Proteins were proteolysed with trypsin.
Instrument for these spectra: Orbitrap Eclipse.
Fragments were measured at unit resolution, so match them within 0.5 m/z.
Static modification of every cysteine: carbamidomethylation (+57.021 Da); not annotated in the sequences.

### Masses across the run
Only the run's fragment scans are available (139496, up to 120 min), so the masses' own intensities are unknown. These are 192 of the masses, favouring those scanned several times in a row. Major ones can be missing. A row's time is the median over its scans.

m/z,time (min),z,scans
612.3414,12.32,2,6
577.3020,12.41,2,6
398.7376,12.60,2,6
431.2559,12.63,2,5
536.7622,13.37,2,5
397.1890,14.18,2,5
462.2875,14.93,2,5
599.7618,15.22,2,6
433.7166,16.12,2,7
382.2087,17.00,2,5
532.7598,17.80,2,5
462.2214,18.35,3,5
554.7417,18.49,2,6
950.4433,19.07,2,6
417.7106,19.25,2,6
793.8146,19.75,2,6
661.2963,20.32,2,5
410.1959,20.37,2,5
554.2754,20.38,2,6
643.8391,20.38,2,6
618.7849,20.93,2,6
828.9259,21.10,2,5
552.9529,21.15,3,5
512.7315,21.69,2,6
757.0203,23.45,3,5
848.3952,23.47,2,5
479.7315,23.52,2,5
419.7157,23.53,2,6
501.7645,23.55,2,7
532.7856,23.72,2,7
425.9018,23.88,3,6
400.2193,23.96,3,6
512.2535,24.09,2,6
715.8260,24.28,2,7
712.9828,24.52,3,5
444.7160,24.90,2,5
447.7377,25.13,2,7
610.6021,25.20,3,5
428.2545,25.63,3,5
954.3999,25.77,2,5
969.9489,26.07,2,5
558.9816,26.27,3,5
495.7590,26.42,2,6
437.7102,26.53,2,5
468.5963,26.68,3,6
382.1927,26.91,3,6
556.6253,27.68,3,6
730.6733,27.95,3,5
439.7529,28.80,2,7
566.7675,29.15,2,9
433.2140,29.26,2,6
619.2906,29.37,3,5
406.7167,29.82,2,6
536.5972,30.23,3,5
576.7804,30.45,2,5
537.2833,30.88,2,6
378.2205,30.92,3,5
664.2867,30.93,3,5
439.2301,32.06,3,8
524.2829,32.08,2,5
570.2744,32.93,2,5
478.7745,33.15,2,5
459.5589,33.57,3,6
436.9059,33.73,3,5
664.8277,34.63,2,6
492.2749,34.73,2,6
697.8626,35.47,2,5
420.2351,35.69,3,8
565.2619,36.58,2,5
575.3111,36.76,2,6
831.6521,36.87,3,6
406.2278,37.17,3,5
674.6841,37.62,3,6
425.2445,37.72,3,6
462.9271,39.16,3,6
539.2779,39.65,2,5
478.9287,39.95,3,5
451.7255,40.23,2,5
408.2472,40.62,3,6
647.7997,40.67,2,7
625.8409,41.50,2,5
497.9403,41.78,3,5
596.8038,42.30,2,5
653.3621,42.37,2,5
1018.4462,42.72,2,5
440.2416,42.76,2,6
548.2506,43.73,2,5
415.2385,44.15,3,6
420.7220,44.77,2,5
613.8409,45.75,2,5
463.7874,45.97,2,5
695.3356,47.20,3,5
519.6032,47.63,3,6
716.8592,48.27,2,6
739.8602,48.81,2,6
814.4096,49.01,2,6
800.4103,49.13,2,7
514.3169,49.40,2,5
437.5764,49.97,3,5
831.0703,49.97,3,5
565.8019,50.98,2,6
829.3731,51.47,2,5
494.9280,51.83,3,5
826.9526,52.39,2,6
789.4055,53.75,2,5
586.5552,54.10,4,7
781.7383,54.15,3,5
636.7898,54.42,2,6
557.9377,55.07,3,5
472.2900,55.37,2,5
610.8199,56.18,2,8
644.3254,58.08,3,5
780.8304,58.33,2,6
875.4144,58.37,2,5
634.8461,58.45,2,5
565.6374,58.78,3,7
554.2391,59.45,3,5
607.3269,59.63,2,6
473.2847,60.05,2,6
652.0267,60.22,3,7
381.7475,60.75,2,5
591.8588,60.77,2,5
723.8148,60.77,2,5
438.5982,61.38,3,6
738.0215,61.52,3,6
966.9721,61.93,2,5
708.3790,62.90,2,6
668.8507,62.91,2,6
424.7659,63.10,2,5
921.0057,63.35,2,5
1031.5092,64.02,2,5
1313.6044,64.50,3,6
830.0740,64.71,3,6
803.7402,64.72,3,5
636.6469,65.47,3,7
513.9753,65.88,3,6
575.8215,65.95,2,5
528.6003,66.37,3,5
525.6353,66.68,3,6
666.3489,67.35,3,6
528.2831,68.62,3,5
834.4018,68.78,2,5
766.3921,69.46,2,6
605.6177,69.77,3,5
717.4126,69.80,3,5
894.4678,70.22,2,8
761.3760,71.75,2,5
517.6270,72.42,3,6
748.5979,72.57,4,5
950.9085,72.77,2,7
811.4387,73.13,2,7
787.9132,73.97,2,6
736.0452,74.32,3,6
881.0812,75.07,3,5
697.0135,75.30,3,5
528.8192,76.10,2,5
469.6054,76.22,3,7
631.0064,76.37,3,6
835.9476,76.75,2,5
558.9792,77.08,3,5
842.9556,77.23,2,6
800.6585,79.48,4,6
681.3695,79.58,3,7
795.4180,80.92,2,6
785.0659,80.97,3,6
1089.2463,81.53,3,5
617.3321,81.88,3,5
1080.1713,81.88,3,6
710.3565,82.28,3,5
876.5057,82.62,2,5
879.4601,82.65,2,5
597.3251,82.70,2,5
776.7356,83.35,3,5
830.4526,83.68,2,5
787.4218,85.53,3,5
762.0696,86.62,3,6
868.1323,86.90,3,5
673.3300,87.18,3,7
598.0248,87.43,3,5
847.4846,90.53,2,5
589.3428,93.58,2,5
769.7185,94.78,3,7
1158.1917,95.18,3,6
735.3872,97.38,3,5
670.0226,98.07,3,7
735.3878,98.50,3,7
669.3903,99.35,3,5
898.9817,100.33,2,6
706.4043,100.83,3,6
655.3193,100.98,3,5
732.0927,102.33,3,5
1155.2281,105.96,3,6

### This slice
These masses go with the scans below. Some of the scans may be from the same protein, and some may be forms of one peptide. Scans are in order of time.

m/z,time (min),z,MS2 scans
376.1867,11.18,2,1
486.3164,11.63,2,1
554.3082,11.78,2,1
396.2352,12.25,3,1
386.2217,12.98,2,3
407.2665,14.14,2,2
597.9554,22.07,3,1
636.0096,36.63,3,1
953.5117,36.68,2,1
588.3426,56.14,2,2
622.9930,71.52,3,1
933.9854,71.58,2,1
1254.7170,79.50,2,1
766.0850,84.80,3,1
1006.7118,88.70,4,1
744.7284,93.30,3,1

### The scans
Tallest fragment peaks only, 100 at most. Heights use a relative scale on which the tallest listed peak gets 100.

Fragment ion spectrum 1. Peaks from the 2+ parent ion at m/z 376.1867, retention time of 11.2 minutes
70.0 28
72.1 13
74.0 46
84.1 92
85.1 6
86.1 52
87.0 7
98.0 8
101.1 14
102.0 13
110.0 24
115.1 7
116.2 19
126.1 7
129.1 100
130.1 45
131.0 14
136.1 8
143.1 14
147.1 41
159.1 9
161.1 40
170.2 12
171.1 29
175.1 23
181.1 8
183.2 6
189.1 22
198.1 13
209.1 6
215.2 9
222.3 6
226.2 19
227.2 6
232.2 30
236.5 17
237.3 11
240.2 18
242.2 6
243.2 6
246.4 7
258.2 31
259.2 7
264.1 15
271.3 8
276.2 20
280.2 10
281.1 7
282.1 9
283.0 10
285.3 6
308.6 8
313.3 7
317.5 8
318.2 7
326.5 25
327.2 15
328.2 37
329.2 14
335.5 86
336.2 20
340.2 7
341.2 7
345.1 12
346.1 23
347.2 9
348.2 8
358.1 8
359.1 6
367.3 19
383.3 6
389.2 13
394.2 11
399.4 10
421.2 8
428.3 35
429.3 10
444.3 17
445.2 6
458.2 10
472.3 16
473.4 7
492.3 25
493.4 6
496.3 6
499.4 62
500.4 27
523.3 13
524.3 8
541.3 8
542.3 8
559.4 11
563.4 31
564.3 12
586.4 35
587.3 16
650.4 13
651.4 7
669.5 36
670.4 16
What each peak is: {"y1": 147.1, "b2": 129.1, "b3": 258.2, "b4": 345.1, "b5": 458.2, "y2-18": 276.2, "y3-18": 389.2, "b3-18": 240.2, "b4-18": 327.2, "a2": 101.1, "prec-18^2": 367.3, "imm L/I": 86.1}
Rank 1: AGESLM[Oxidation]K
Confidence: strong

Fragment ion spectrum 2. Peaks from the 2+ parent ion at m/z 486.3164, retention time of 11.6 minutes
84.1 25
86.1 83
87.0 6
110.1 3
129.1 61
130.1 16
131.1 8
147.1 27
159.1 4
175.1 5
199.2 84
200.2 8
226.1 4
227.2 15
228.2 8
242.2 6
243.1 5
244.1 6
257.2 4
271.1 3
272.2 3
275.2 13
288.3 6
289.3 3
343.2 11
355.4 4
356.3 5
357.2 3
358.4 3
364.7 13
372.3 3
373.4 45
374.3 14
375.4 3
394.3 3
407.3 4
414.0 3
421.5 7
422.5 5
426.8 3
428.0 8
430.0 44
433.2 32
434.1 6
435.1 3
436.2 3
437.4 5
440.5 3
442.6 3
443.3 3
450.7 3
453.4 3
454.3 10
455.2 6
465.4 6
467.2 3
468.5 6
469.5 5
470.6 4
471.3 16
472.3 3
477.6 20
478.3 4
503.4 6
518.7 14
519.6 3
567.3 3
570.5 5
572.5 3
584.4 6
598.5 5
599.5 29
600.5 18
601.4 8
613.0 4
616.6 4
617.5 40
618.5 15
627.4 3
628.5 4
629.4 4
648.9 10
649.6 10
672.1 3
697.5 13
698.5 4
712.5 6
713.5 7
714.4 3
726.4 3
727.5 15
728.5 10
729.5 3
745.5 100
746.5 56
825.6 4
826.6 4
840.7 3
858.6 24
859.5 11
What each peak is: {"y1": 147.1, "y2": 275.2, "y3": 374.3, "y4": 503.4, "y5": 617.5, "y6": 745.5, "y6^2": 373.4, "y7": 858.6, "y7^2": 430.0, "b2": 227.2, "b3": 355.4, "b5": 598.5, "b6": 697.5, "b7": 825.6, "y1-18": 129.1, "y3-18": 356.3, "y5-18": 599.5, "y6-18": 727.5, "a2": 199.2, "prec-18^2": 477.6, "y3 iso1": 375.4, "y5 iso1": 618.5, "b6 iso1": 698.5, "y6 iso1": 746.5, "y7 iso1": 859.5}
Rank 1: IIKNEVKK
Confidence: strong

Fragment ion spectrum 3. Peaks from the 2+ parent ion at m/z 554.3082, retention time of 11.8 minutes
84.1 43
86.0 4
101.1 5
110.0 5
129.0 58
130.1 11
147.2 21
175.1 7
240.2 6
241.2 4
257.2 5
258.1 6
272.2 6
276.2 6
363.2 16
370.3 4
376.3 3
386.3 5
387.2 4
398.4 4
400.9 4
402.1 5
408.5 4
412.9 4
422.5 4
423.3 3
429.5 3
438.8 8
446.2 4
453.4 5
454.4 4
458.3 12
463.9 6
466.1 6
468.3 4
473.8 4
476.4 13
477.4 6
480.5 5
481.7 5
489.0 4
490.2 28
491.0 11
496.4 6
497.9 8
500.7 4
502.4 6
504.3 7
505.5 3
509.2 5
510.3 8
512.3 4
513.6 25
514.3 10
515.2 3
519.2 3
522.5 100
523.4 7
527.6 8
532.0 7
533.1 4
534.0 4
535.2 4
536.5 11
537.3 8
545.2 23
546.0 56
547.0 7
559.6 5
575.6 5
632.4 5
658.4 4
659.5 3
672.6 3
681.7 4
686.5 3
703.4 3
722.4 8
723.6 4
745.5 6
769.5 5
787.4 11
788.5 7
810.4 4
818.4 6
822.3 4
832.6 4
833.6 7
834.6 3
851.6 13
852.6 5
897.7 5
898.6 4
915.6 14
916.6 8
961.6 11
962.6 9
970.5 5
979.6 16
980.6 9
What each peak is: {"y1": 147.2, "y2": 276.2, "y3": 363.2, "y4": 476.4, "y6": 722.4, "y7": 851.6, "y8": 979.6, "y8^2": 490.2, "b2": 257.2, "b3": 386.3, "b5": 632.4, "b6": 745.5, "b7": 832.6, "b8": 961.6, "y1-18": 129.0, "y4-18": 458.3, "y7-18": 833.6, "b2-17": 240.2, "y4 iso1": 477.4, "y6 iso1": 723.6, "y7 iso1": 852.6, "y8 iso1": 980.6}
Rank 1: KKEM[Oxidation]VLSEK
Confidence: very strong

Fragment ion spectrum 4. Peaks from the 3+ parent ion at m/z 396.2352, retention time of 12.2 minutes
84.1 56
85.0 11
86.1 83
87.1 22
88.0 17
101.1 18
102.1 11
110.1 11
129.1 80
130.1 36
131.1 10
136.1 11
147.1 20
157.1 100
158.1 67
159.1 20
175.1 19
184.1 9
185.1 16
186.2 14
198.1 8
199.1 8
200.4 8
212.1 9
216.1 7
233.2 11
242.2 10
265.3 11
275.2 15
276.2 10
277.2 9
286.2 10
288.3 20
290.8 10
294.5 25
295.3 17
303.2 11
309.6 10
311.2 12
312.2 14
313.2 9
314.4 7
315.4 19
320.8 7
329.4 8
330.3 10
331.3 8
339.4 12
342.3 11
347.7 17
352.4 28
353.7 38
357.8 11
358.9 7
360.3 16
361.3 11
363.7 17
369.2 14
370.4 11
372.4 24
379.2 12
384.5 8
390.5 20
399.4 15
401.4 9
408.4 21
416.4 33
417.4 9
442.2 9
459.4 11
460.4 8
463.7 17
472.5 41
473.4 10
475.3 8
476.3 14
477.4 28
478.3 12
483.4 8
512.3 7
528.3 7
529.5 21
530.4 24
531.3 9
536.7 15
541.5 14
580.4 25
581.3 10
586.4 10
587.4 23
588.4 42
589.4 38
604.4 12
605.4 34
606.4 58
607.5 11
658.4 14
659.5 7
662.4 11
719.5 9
What each peak is: {"y1": 175.1, "y2": 288.3, "y6": 658.4, "b5^2": 265.3, "y1-18": 157.1, "y6-18^2": 320.8, "b5-17": 512.3, "a1": 129.1, "b4 or y4-18": 442.2, "imm L/I": 86.1, "y6 iso1": 659.5}
Rank 1: RTIASTPATLR
Confidence: weak
Close rivals: EQNKVATIKR - very weak

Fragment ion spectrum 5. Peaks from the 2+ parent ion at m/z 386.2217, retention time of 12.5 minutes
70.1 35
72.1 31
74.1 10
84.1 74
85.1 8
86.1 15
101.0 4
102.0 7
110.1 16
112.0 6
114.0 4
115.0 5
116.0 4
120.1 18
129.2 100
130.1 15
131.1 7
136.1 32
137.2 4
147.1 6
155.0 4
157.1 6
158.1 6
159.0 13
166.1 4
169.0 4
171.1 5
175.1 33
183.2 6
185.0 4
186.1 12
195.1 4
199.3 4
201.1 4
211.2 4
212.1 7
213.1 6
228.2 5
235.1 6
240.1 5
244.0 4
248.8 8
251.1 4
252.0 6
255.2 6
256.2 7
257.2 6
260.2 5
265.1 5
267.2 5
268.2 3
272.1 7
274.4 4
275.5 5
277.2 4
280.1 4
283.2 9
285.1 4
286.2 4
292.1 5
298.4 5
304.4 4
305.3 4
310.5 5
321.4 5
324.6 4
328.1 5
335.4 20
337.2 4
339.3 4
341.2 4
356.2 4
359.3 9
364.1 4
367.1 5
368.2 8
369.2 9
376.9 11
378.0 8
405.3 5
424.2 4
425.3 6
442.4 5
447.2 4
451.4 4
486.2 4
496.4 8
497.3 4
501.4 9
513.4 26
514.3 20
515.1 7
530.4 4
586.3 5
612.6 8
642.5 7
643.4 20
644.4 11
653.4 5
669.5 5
What each peak is: none made
Rank 1: unknown

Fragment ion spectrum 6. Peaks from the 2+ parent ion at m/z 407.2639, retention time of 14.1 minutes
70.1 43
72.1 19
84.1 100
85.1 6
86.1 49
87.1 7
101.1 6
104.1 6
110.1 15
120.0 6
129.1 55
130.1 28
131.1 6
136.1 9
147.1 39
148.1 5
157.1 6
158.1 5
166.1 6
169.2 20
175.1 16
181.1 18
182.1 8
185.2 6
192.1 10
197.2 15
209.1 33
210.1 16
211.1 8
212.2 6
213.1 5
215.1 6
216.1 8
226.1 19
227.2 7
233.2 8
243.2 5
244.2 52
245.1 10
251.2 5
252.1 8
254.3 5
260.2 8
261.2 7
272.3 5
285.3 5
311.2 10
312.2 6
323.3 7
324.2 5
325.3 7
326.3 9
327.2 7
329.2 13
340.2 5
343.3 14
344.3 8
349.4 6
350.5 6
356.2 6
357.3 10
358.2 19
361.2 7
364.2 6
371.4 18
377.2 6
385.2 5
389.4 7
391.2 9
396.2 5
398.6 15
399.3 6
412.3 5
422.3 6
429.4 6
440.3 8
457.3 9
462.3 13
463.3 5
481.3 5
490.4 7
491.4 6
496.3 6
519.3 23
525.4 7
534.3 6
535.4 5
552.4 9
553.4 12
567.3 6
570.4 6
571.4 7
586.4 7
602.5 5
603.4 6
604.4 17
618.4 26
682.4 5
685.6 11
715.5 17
What each peak is: {"y1": 147.1, "y2": 244.2, "y3": 357.3, "y5": 571.4, "y6": 685.6, "y6^2": 343.3, "b2": 243.2, "b4": 457.3, "b5": 570.4, "y1-18": 129.1, "b3-18": 326.3, "b4-17": 440.3, "b5-18": 552.4, "a1": 101.1, "a2": 215.1, "b2-17 or y2-18": 226.1, "b5-17 or y5-18": 553.4, "prec-18^2": 398.6, "imm P": 70.1, "imm L/I": 86.1}
Rank 1: KNTILPK
Confidence: moderate

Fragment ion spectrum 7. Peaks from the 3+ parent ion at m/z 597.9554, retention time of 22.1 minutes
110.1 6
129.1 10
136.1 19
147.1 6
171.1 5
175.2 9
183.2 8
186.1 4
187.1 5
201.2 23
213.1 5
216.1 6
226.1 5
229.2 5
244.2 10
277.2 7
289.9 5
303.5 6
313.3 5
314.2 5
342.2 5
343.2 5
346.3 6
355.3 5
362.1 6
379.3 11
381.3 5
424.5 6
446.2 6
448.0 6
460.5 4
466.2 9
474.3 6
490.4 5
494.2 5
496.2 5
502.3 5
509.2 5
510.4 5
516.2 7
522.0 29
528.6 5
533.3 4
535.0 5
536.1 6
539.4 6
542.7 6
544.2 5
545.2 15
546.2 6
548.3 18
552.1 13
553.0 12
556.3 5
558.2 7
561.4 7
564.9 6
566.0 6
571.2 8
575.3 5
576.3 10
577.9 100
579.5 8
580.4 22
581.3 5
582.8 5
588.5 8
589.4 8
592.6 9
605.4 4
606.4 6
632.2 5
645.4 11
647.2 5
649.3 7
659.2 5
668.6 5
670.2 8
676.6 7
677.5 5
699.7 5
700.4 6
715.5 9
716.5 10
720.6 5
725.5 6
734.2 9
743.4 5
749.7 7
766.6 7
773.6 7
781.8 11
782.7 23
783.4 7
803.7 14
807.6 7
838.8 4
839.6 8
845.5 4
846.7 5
What each peak is: {"y1": 147.1, "y5": 548.3, "y6": 645.4, "y7": 716.5, "y8": 845.5, "y13^2": 734.2, "y14^2": 782.7, "b2": 229.2, "y1-18": 129.1, "a2": 201.2, "imm H": 110.1}
Rank 1: EVPQDQHLEAPADQSK
Confidence: moderate

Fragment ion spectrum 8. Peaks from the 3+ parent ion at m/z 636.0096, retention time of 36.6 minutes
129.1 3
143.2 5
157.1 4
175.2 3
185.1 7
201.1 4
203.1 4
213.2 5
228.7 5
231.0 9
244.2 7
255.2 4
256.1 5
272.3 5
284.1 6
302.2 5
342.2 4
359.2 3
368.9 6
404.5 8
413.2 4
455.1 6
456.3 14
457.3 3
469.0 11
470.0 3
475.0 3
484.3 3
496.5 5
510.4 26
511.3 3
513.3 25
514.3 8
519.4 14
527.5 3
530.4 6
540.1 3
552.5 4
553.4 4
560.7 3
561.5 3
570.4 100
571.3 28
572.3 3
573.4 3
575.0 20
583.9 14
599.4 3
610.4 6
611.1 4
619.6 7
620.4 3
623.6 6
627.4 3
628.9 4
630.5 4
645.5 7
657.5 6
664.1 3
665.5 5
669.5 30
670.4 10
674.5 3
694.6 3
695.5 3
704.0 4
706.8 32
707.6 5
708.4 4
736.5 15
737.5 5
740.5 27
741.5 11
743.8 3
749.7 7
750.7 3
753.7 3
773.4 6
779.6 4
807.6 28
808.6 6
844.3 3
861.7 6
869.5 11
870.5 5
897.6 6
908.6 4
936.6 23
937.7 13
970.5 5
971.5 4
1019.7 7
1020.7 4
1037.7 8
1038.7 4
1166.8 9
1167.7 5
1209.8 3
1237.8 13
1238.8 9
What each peak is: {"y1": 175.2, "y4": 456.3, "y5": 513.3, "y13^2": 669.5, "b2": 201.1, "a3": 244.2, "y4 iso1": 457.3, "y5 iso1": 514.3}
Rank 1: SLAPAEVPKGDRTAGSPPR
Confidence: strong

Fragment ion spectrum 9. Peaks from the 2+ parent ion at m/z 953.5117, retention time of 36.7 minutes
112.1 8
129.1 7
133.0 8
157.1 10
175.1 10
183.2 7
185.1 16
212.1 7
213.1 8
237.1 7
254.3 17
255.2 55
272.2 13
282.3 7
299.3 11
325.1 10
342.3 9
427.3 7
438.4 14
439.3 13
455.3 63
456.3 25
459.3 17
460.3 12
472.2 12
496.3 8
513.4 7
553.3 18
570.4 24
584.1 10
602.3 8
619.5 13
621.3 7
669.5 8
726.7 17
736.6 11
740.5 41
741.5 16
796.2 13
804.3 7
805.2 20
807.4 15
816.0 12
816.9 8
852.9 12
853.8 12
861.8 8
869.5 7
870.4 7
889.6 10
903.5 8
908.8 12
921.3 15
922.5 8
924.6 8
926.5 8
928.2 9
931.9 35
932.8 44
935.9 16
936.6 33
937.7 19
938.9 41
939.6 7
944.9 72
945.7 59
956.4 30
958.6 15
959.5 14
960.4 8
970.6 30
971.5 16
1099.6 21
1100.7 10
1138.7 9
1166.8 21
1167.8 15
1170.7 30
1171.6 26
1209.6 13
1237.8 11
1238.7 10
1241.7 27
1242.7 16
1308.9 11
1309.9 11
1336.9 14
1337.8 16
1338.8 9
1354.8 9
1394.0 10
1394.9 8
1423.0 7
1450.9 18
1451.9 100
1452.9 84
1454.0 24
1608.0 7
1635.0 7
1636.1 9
What each peak is: {"y1": 175.1, "y2": 272.2, "y5": 513.4, "y6": 570.4, "y7": 669.5, "y8": 740.5, "y9": 869.5, "y10": 970.6, "y11": 1099.6, "y12": 1170.7, "y13": 1241.7, "y13^2": 621.3, "y14": 1354.8, "y15": 1451.9, "y15^2": 726.7, "y16": 1608.0, "y17^2": 861.8, "b2": 185.1, "b3": 299.3, "b4": 455.3, "b7": 736.6, "b8": 807.4, "b9": 936.6, "b11": 1166.8, "b11^2": 584.1, "b12": 1237.8, "b12^2": 619.5, "b13": 1336.9, "b14": 1394.0, "b15": 1450.9, "b17": 1635.0, "y2-18": 254.3, "y2-17": 255.2, "y3-17": 342.3, "y5-17": 496.3, "y6-17": 553.3, "b3-17": 282.3, "a4": 427.3, "a11": 1138.7, "a15": 1423.0, "a2 or y1-18": 157.1, "b4-17 or y4-18": 438.4, "prec-18^2": 944.9, "y8 iso1": 741.5, "b9 iso1": 937.7, "y10 iso1": 971.5, "y11 iso1": 1100.7, "b11 iso1": 1167.8, "y12 iso1": 1171.6, "b12 iso1": 1238.7, "y13 iso1": 1242.7, "b14 iso1": 1394.9, "y15 iso1": 1452.9, "b17 iso1": 1636.1}
Rank 1: LANRPLAAETEAVGGPSPR
Confidence: strong
Close rivals: SLAPAEVPKGDRTAGSPPR - very weak

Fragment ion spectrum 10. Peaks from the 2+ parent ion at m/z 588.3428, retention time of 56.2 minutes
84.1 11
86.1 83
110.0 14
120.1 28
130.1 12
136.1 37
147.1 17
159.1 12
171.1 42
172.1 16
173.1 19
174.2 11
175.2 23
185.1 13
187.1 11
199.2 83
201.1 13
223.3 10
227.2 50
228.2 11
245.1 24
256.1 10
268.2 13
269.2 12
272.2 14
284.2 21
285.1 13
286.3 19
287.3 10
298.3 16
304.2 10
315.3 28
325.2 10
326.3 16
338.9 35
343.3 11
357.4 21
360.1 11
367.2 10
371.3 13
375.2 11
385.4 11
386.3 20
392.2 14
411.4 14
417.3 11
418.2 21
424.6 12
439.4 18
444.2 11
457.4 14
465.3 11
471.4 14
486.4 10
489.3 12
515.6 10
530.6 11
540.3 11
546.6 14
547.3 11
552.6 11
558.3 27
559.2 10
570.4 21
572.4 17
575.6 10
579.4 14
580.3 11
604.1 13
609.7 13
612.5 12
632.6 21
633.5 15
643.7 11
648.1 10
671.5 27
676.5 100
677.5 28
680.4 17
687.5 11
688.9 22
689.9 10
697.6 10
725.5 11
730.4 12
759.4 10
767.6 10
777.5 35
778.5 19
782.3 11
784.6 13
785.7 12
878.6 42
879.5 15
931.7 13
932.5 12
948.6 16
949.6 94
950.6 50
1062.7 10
What each peak is: {"y1": 175.2, "y6": 676.5, "y6^2": 338.9, "y7": 777.5, "y8": 878.6, "y9": 949.6, "y10": 1062.7, "b2": 227.2, "b3": 298.3, "y2-18": 304.2, "a2": 199.2, "a4": 371.3, "imm F": 120.1, "y6 iso1": 677.5, "y7 iso1": 778.5, "y8 iso1": 879.5, "y9 iso1": 950.6}
Rank 1: ILATTPSAVFR
Confidence: strong

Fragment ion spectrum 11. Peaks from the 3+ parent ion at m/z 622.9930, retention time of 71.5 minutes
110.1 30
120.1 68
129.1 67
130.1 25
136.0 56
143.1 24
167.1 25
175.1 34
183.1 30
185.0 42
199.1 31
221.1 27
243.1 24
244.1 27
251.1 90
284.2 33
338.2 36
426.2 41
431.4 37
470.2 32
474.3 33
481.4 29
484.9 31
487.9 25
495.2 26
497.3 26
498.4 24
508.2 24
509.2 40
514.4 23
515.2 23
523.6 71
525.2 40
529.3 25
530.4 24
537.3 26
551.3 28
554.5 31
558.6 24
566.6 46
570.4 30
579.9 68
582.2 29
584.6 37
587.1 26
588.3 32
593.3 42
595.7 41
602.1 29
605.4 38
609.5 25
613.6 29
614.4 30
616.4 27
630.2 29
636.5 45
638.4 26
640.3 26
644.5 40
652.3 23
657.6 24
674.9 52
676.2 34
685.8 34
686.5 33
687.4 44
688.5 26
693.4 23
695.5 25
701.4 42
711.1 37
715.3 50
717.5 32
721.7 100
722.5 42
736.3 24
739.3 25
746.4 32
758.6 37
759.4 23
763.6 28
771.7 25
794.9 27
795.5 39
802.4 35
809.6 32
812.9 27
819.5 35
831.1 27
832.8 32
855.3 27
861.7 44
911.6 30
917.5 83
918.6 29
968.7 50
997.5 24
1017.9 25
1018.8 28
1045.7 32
What each peak is: {"y1": 175.1, "y4": 529.3, "y5": 630.2, "y6": 687.4, "y7": 802.4, "y8": 917.5, "y9": 1045.7, "y9^2": 523.6, "y10^2": 579.9, "y11^2": 636.5, "y13^2": 721.7, "y14^2": 794.9, "b3": 426.2, "b4": 497.3, "a2": 251.1, "imm Y": 136.0, "y6 iso1": 688.5, "y8 iso1": 918.6}
Rank 1: DYM[Oxidation]AVLIKDDGTLQLR
Confidence: very strong

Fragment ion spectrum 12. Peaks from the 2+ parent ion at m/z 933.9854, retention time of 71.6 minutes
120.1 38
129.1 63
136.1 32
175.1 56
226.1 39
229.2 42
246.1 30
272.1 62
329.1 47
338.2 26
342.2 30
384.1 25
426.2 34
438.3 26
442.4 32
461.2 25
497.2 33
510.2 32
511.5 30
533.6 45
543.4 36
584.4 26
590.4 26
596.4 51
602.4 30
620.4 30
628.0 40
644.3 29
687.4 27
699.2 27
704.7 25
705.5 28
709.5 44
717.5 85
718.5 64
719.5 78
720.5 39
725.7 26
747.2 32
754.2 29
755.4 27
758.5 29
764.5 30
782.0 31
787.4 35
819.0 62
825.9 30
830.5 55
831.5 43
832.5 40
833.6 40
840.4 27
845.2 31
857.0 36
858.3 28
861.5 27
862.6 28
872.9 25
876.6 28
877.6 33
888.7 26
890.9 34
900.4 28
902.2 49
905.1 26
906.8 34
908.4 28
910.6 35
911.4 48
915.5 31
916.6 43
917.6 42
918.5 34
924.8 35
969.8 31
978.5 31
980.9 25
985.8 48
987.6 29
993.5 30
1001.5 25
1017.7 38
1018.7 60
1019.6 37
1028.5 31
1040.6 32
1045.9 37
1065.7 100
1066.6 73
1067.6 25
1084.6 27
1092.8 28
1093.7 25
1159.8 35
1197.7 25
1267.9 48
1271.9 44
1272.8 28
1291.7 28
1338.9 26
The same neutral mass as scan 11, at another charge and at about the same time. Recurring here: that scan's b3, b4, y1 and y8.
What each peak is: {"y1": 175.1, "y8": 917.6, "y11": 1271.9, "y15^2": 876.6, "b3": 426.2, "b4": 497.2, "b5": 596.4, "b6": 709.5, "b9": 1065.7, "y4-18": 511.5, "prec-18^2": 924.8, "imm Y": 136.1, "b9 iso1": 1066.6, "y11 iso1": 1272.8}
Rank 1: DYM[Oxidation]AVLIKDDGTLQLR
Confidence: very strong

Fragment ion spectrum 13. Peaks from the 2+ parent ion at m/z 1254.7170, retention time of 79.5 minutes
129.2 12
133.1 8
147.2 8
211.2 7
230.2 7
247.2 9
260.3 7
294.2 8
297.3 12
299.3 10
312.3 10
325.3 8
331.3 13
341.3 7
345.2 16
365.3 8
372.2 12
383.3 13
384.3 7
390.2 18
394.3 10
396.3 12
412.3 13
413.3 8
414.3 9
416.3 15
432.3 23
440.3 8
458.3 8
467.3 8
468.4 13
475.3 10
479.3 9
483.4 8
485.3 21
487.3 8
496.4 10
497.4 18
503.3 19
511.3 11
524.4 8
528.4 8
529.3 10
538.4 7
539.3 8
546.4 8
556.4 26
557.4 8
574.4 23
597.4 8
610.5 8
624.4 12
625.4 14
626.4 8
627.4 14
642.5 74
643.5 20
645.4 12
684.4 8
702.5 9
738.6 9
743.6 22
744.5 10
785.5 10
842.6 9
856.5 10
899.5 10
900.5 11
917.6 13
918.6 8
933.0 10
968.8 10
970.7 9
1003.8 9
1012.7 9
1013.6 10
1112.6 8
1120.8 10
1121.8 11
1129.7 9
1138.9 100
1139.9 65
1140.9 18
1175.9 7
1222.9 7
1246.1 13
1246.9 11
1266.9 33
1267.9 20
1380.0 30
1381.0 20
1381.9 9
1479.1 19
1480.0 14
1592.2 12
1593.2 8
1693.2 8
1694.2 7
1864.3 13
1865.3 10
What each peak is: {"y1": 147.2, "y2": 260.3, "y3": 331.3, "y4": 432.3, "y6": 642.5, "y7": 743.6, "y8": 842.6, "y9": 970.7, "y11": 1138.9, "y12": 1266.9, "y13": 1380.0, "y14": 1479.1, "y15": 1592.2, "y16": 1693.2, "y18": 1864.3, "y20^2": 1003.8, "y23^2": 1175.9, "b3": 230.2, "b4": 390.2, "b5": 503.3, "b6": 574.4, "b7": 645.4, "b8": 702.5, "b10": 917.6, "b12": 1129.7, "y1-18": 129.2, "y4-18": 414.3, "y11-18": 1120.8, "y11-17": 1121.8, "b4-18": 372.2, "b5-18": 485.3, "b6-18": 556.4, "b7-18": 627.4, "b8-18": 684.4, "b10-18": 899.5, "b10-17": 900.5, "b11-18": 1012.7, "b11-17": 1013.6, "b12-17": 1112.6, "a5": 475.3, "a6": 546.4, "b6-18 iso1": 557.4, "y6 iso1": 643.5, "y7 iso1": 744.5, "b10 iso1": 918.6, "y11 iso1": 1139.9, "y12 iso1": 1267.9, "y13 iso1": 1381.0, "y14 iso1": 1480.0, "y15 iso1": 1593.2, "y16 iso1": 1694.2, "y18 iso1": 1865.3}
Rank 1: SAACLAAGNTLVLKPAQVTPLTALK
Confidence: very strong

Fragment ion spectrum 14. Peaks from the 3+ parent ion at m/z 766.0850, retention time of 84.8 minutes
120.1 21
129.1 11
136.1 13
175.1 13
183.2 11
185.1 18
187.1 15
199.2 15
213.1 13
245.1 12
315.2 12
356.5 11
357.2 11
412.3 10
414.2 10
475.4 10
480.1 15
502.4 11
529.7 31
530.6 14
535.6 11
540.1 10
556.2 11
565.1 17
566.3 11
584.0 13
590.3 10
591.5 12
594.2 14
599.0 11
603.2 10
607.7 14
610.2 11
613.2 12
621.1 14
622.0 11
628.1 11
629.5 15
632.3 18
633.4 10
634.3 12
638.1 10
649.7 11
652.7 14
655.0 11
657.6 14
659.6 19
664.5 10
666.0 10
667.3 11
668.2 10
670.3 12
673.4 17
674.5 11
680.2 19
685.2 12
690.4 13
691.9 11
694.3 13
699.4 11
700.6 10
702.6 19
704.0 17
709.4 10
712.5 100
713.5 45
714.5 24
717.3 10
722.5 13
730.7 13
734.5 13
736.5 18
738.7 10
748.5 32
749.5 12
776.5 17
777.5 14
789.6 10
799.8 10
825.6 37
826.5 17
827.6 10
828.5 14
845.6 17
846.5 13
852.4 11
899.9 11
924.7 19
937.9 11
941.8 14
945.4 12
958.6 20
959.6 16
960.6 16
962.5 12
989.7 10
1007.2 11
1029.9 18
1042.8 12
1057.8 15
What each peak is: {"y4": 502.4, "y6": 712.5, "y7": 825.6, "y8": 924.7, "b4": 412.3, "b8": 845.6, "b9": 958.6, "b10": 1057.8, "b10^2": 529.7, "b11^2": 565.1, "y6 iso1": 713.5, "y7 iso1": 826.5}
Rank 1: VLAQCSSVLVADQVIPLTPER as its M+1 isotope
Confidence: strong

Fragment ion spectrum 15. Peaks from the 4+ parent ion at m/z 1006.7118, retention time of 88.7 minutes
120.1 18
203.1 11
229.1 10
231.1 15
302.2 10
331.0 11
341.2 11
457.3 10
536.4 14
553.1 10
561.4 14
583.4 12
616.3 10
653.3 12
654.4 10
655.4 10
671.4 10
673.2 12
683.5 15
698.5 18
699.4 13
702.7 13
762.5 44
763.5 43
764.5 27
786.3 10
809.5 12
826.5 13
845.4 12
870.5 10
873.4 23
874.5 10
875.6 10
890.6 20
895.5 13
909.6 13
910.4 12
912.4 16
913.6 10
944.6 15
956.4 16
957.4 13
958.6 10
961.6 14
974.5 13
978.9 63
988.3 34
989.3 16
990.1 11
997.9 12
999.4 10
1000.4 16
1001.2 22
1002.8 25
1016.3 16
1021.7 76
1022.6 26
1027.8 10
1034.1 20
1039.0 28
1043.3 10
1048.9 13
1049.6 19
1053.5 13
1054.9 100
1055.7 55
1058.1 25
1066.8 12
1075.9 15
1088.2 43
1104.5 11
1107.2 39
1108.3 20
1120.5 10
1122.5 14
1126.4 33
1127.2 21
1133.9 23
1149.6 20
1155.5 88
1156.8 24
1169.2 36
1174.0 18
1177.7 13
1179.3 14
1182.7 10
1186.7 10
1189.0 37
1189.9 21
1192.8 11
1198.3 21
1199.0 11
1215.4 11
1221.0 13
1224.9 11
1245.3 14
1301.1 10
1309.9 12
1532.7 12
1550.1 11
What each peak is: {"y8": 944.6, "y17^2": 988.3, "y18^2": 1039.0, "y19^2": 1107.2, "y20^2": 1189.0, "y21^2": 1245.3, "y22^2": 1309.9, "y25^3": 978.9, "y26^3": 1021.7, "y27^3": 1054.9, "y29^3": 1126.4, "b2": 231.1, "b17^2": 974.5, "b19^2": 1053.5, "b21^2": 1177.7, "b8-17": 845.4, "a2": 203.1, "imm F": 120.1}
Rank 1: DDSNESDVVESLDEIYHTGTFAQIHEM[Oxidation]QDLGDKLR as its M+1 isotope
Confidence: strong
Close rivals: DDSNESDVVESLDEIYHTGTFAQ[Deamidated]IHEM[Oxidation]QDLGDKLR - very weak

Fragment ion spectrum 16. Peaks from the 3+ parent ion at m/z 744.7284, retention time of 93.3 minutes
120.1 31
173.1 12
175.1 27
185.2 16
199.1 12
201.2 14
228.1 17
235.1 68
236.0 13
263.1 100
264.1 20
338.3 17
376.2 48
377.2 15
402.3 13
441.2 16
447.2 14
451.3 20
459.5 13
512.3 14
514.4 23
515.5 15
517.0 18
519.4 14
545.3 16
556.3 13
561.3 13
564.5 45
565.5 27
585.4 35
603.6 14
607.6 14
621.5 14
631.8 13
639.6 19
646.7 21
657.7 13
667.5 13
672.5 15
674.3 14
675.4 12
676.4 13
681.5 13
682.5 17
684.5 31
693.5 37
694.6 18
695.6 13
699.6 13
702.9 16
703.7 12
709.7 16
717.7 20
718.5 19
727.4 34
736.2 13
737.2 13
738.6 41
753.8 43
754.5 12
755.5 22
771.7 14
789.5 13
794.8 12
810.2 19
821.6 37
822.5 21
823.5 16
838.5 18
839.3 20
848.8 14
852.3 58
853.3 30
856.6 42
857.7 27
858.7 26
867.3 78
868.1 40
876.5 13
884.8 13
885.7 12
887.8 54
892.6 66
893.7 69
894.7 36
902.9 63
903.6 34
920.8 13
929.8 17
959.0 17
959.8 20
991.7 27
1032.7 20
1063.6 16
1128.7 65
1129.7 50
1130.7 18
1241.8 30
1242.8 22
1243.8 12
What each peak is: {"y1": 175.1, "y2": 338.3, "y3": 451.3, "y4": 564.5, "y5": 693.5, "y6": 821.6, "y7": 892.6, "y8": 991.7, "b2": 228.1, "b10": 1128.7, "b11": 1241.8, "b11^2": 621.5, "y5-17": 676.4, "y5 iso1": 694.6, "y6 iso1": 822.5, "b10 iso1": 1129.7, "b11 iso1": 1242.8}
Rank 1: INLLSHDYGDIVAQELLYR
Confidence: strong

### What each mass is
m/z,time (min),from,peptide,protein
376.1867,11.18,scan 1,AGESLM[Oxidation]K,-
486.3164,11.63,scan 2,IIKNEVKK,-
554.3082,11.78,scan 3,KKEM[Oxidation]VLSEK,-
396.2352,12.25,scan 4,RTIASTPATLR (only a guess),-
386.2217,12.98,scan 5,unknown,-
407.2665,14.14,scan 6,KNTILPK (uncertain),-
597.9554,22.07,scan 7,EVPQDQHLEAPADQSK (uncertain),-
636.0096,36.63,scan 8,SLAPAEVPKGDRTAGSPPR,-
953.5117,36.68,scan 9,LANRPLAAETEAVGGPSPR,-
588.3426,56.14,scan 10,ILATTPSAVFR,-
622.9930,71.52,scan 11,DYM[Oxidation]AVLIKDDGTLQLR,-
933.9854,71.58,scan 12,DYM[Oxidation]AVLIKDDGTLQLR,-
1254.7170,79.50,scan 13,SAACLAAGNTLVLKPAQVTPLTALK,-
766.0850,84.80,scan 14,VLAQCSSVLVADQVIPLTPER as its M+1 isotope,PMCAA1
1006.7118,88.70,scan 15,DDSNESDVVESLDEIYHTGTFAQIHEM[Oxidation]QDLGDKLR as its M+1 isotope,-
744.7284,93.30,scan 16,INLLSHDYGDIVAQELLYR,-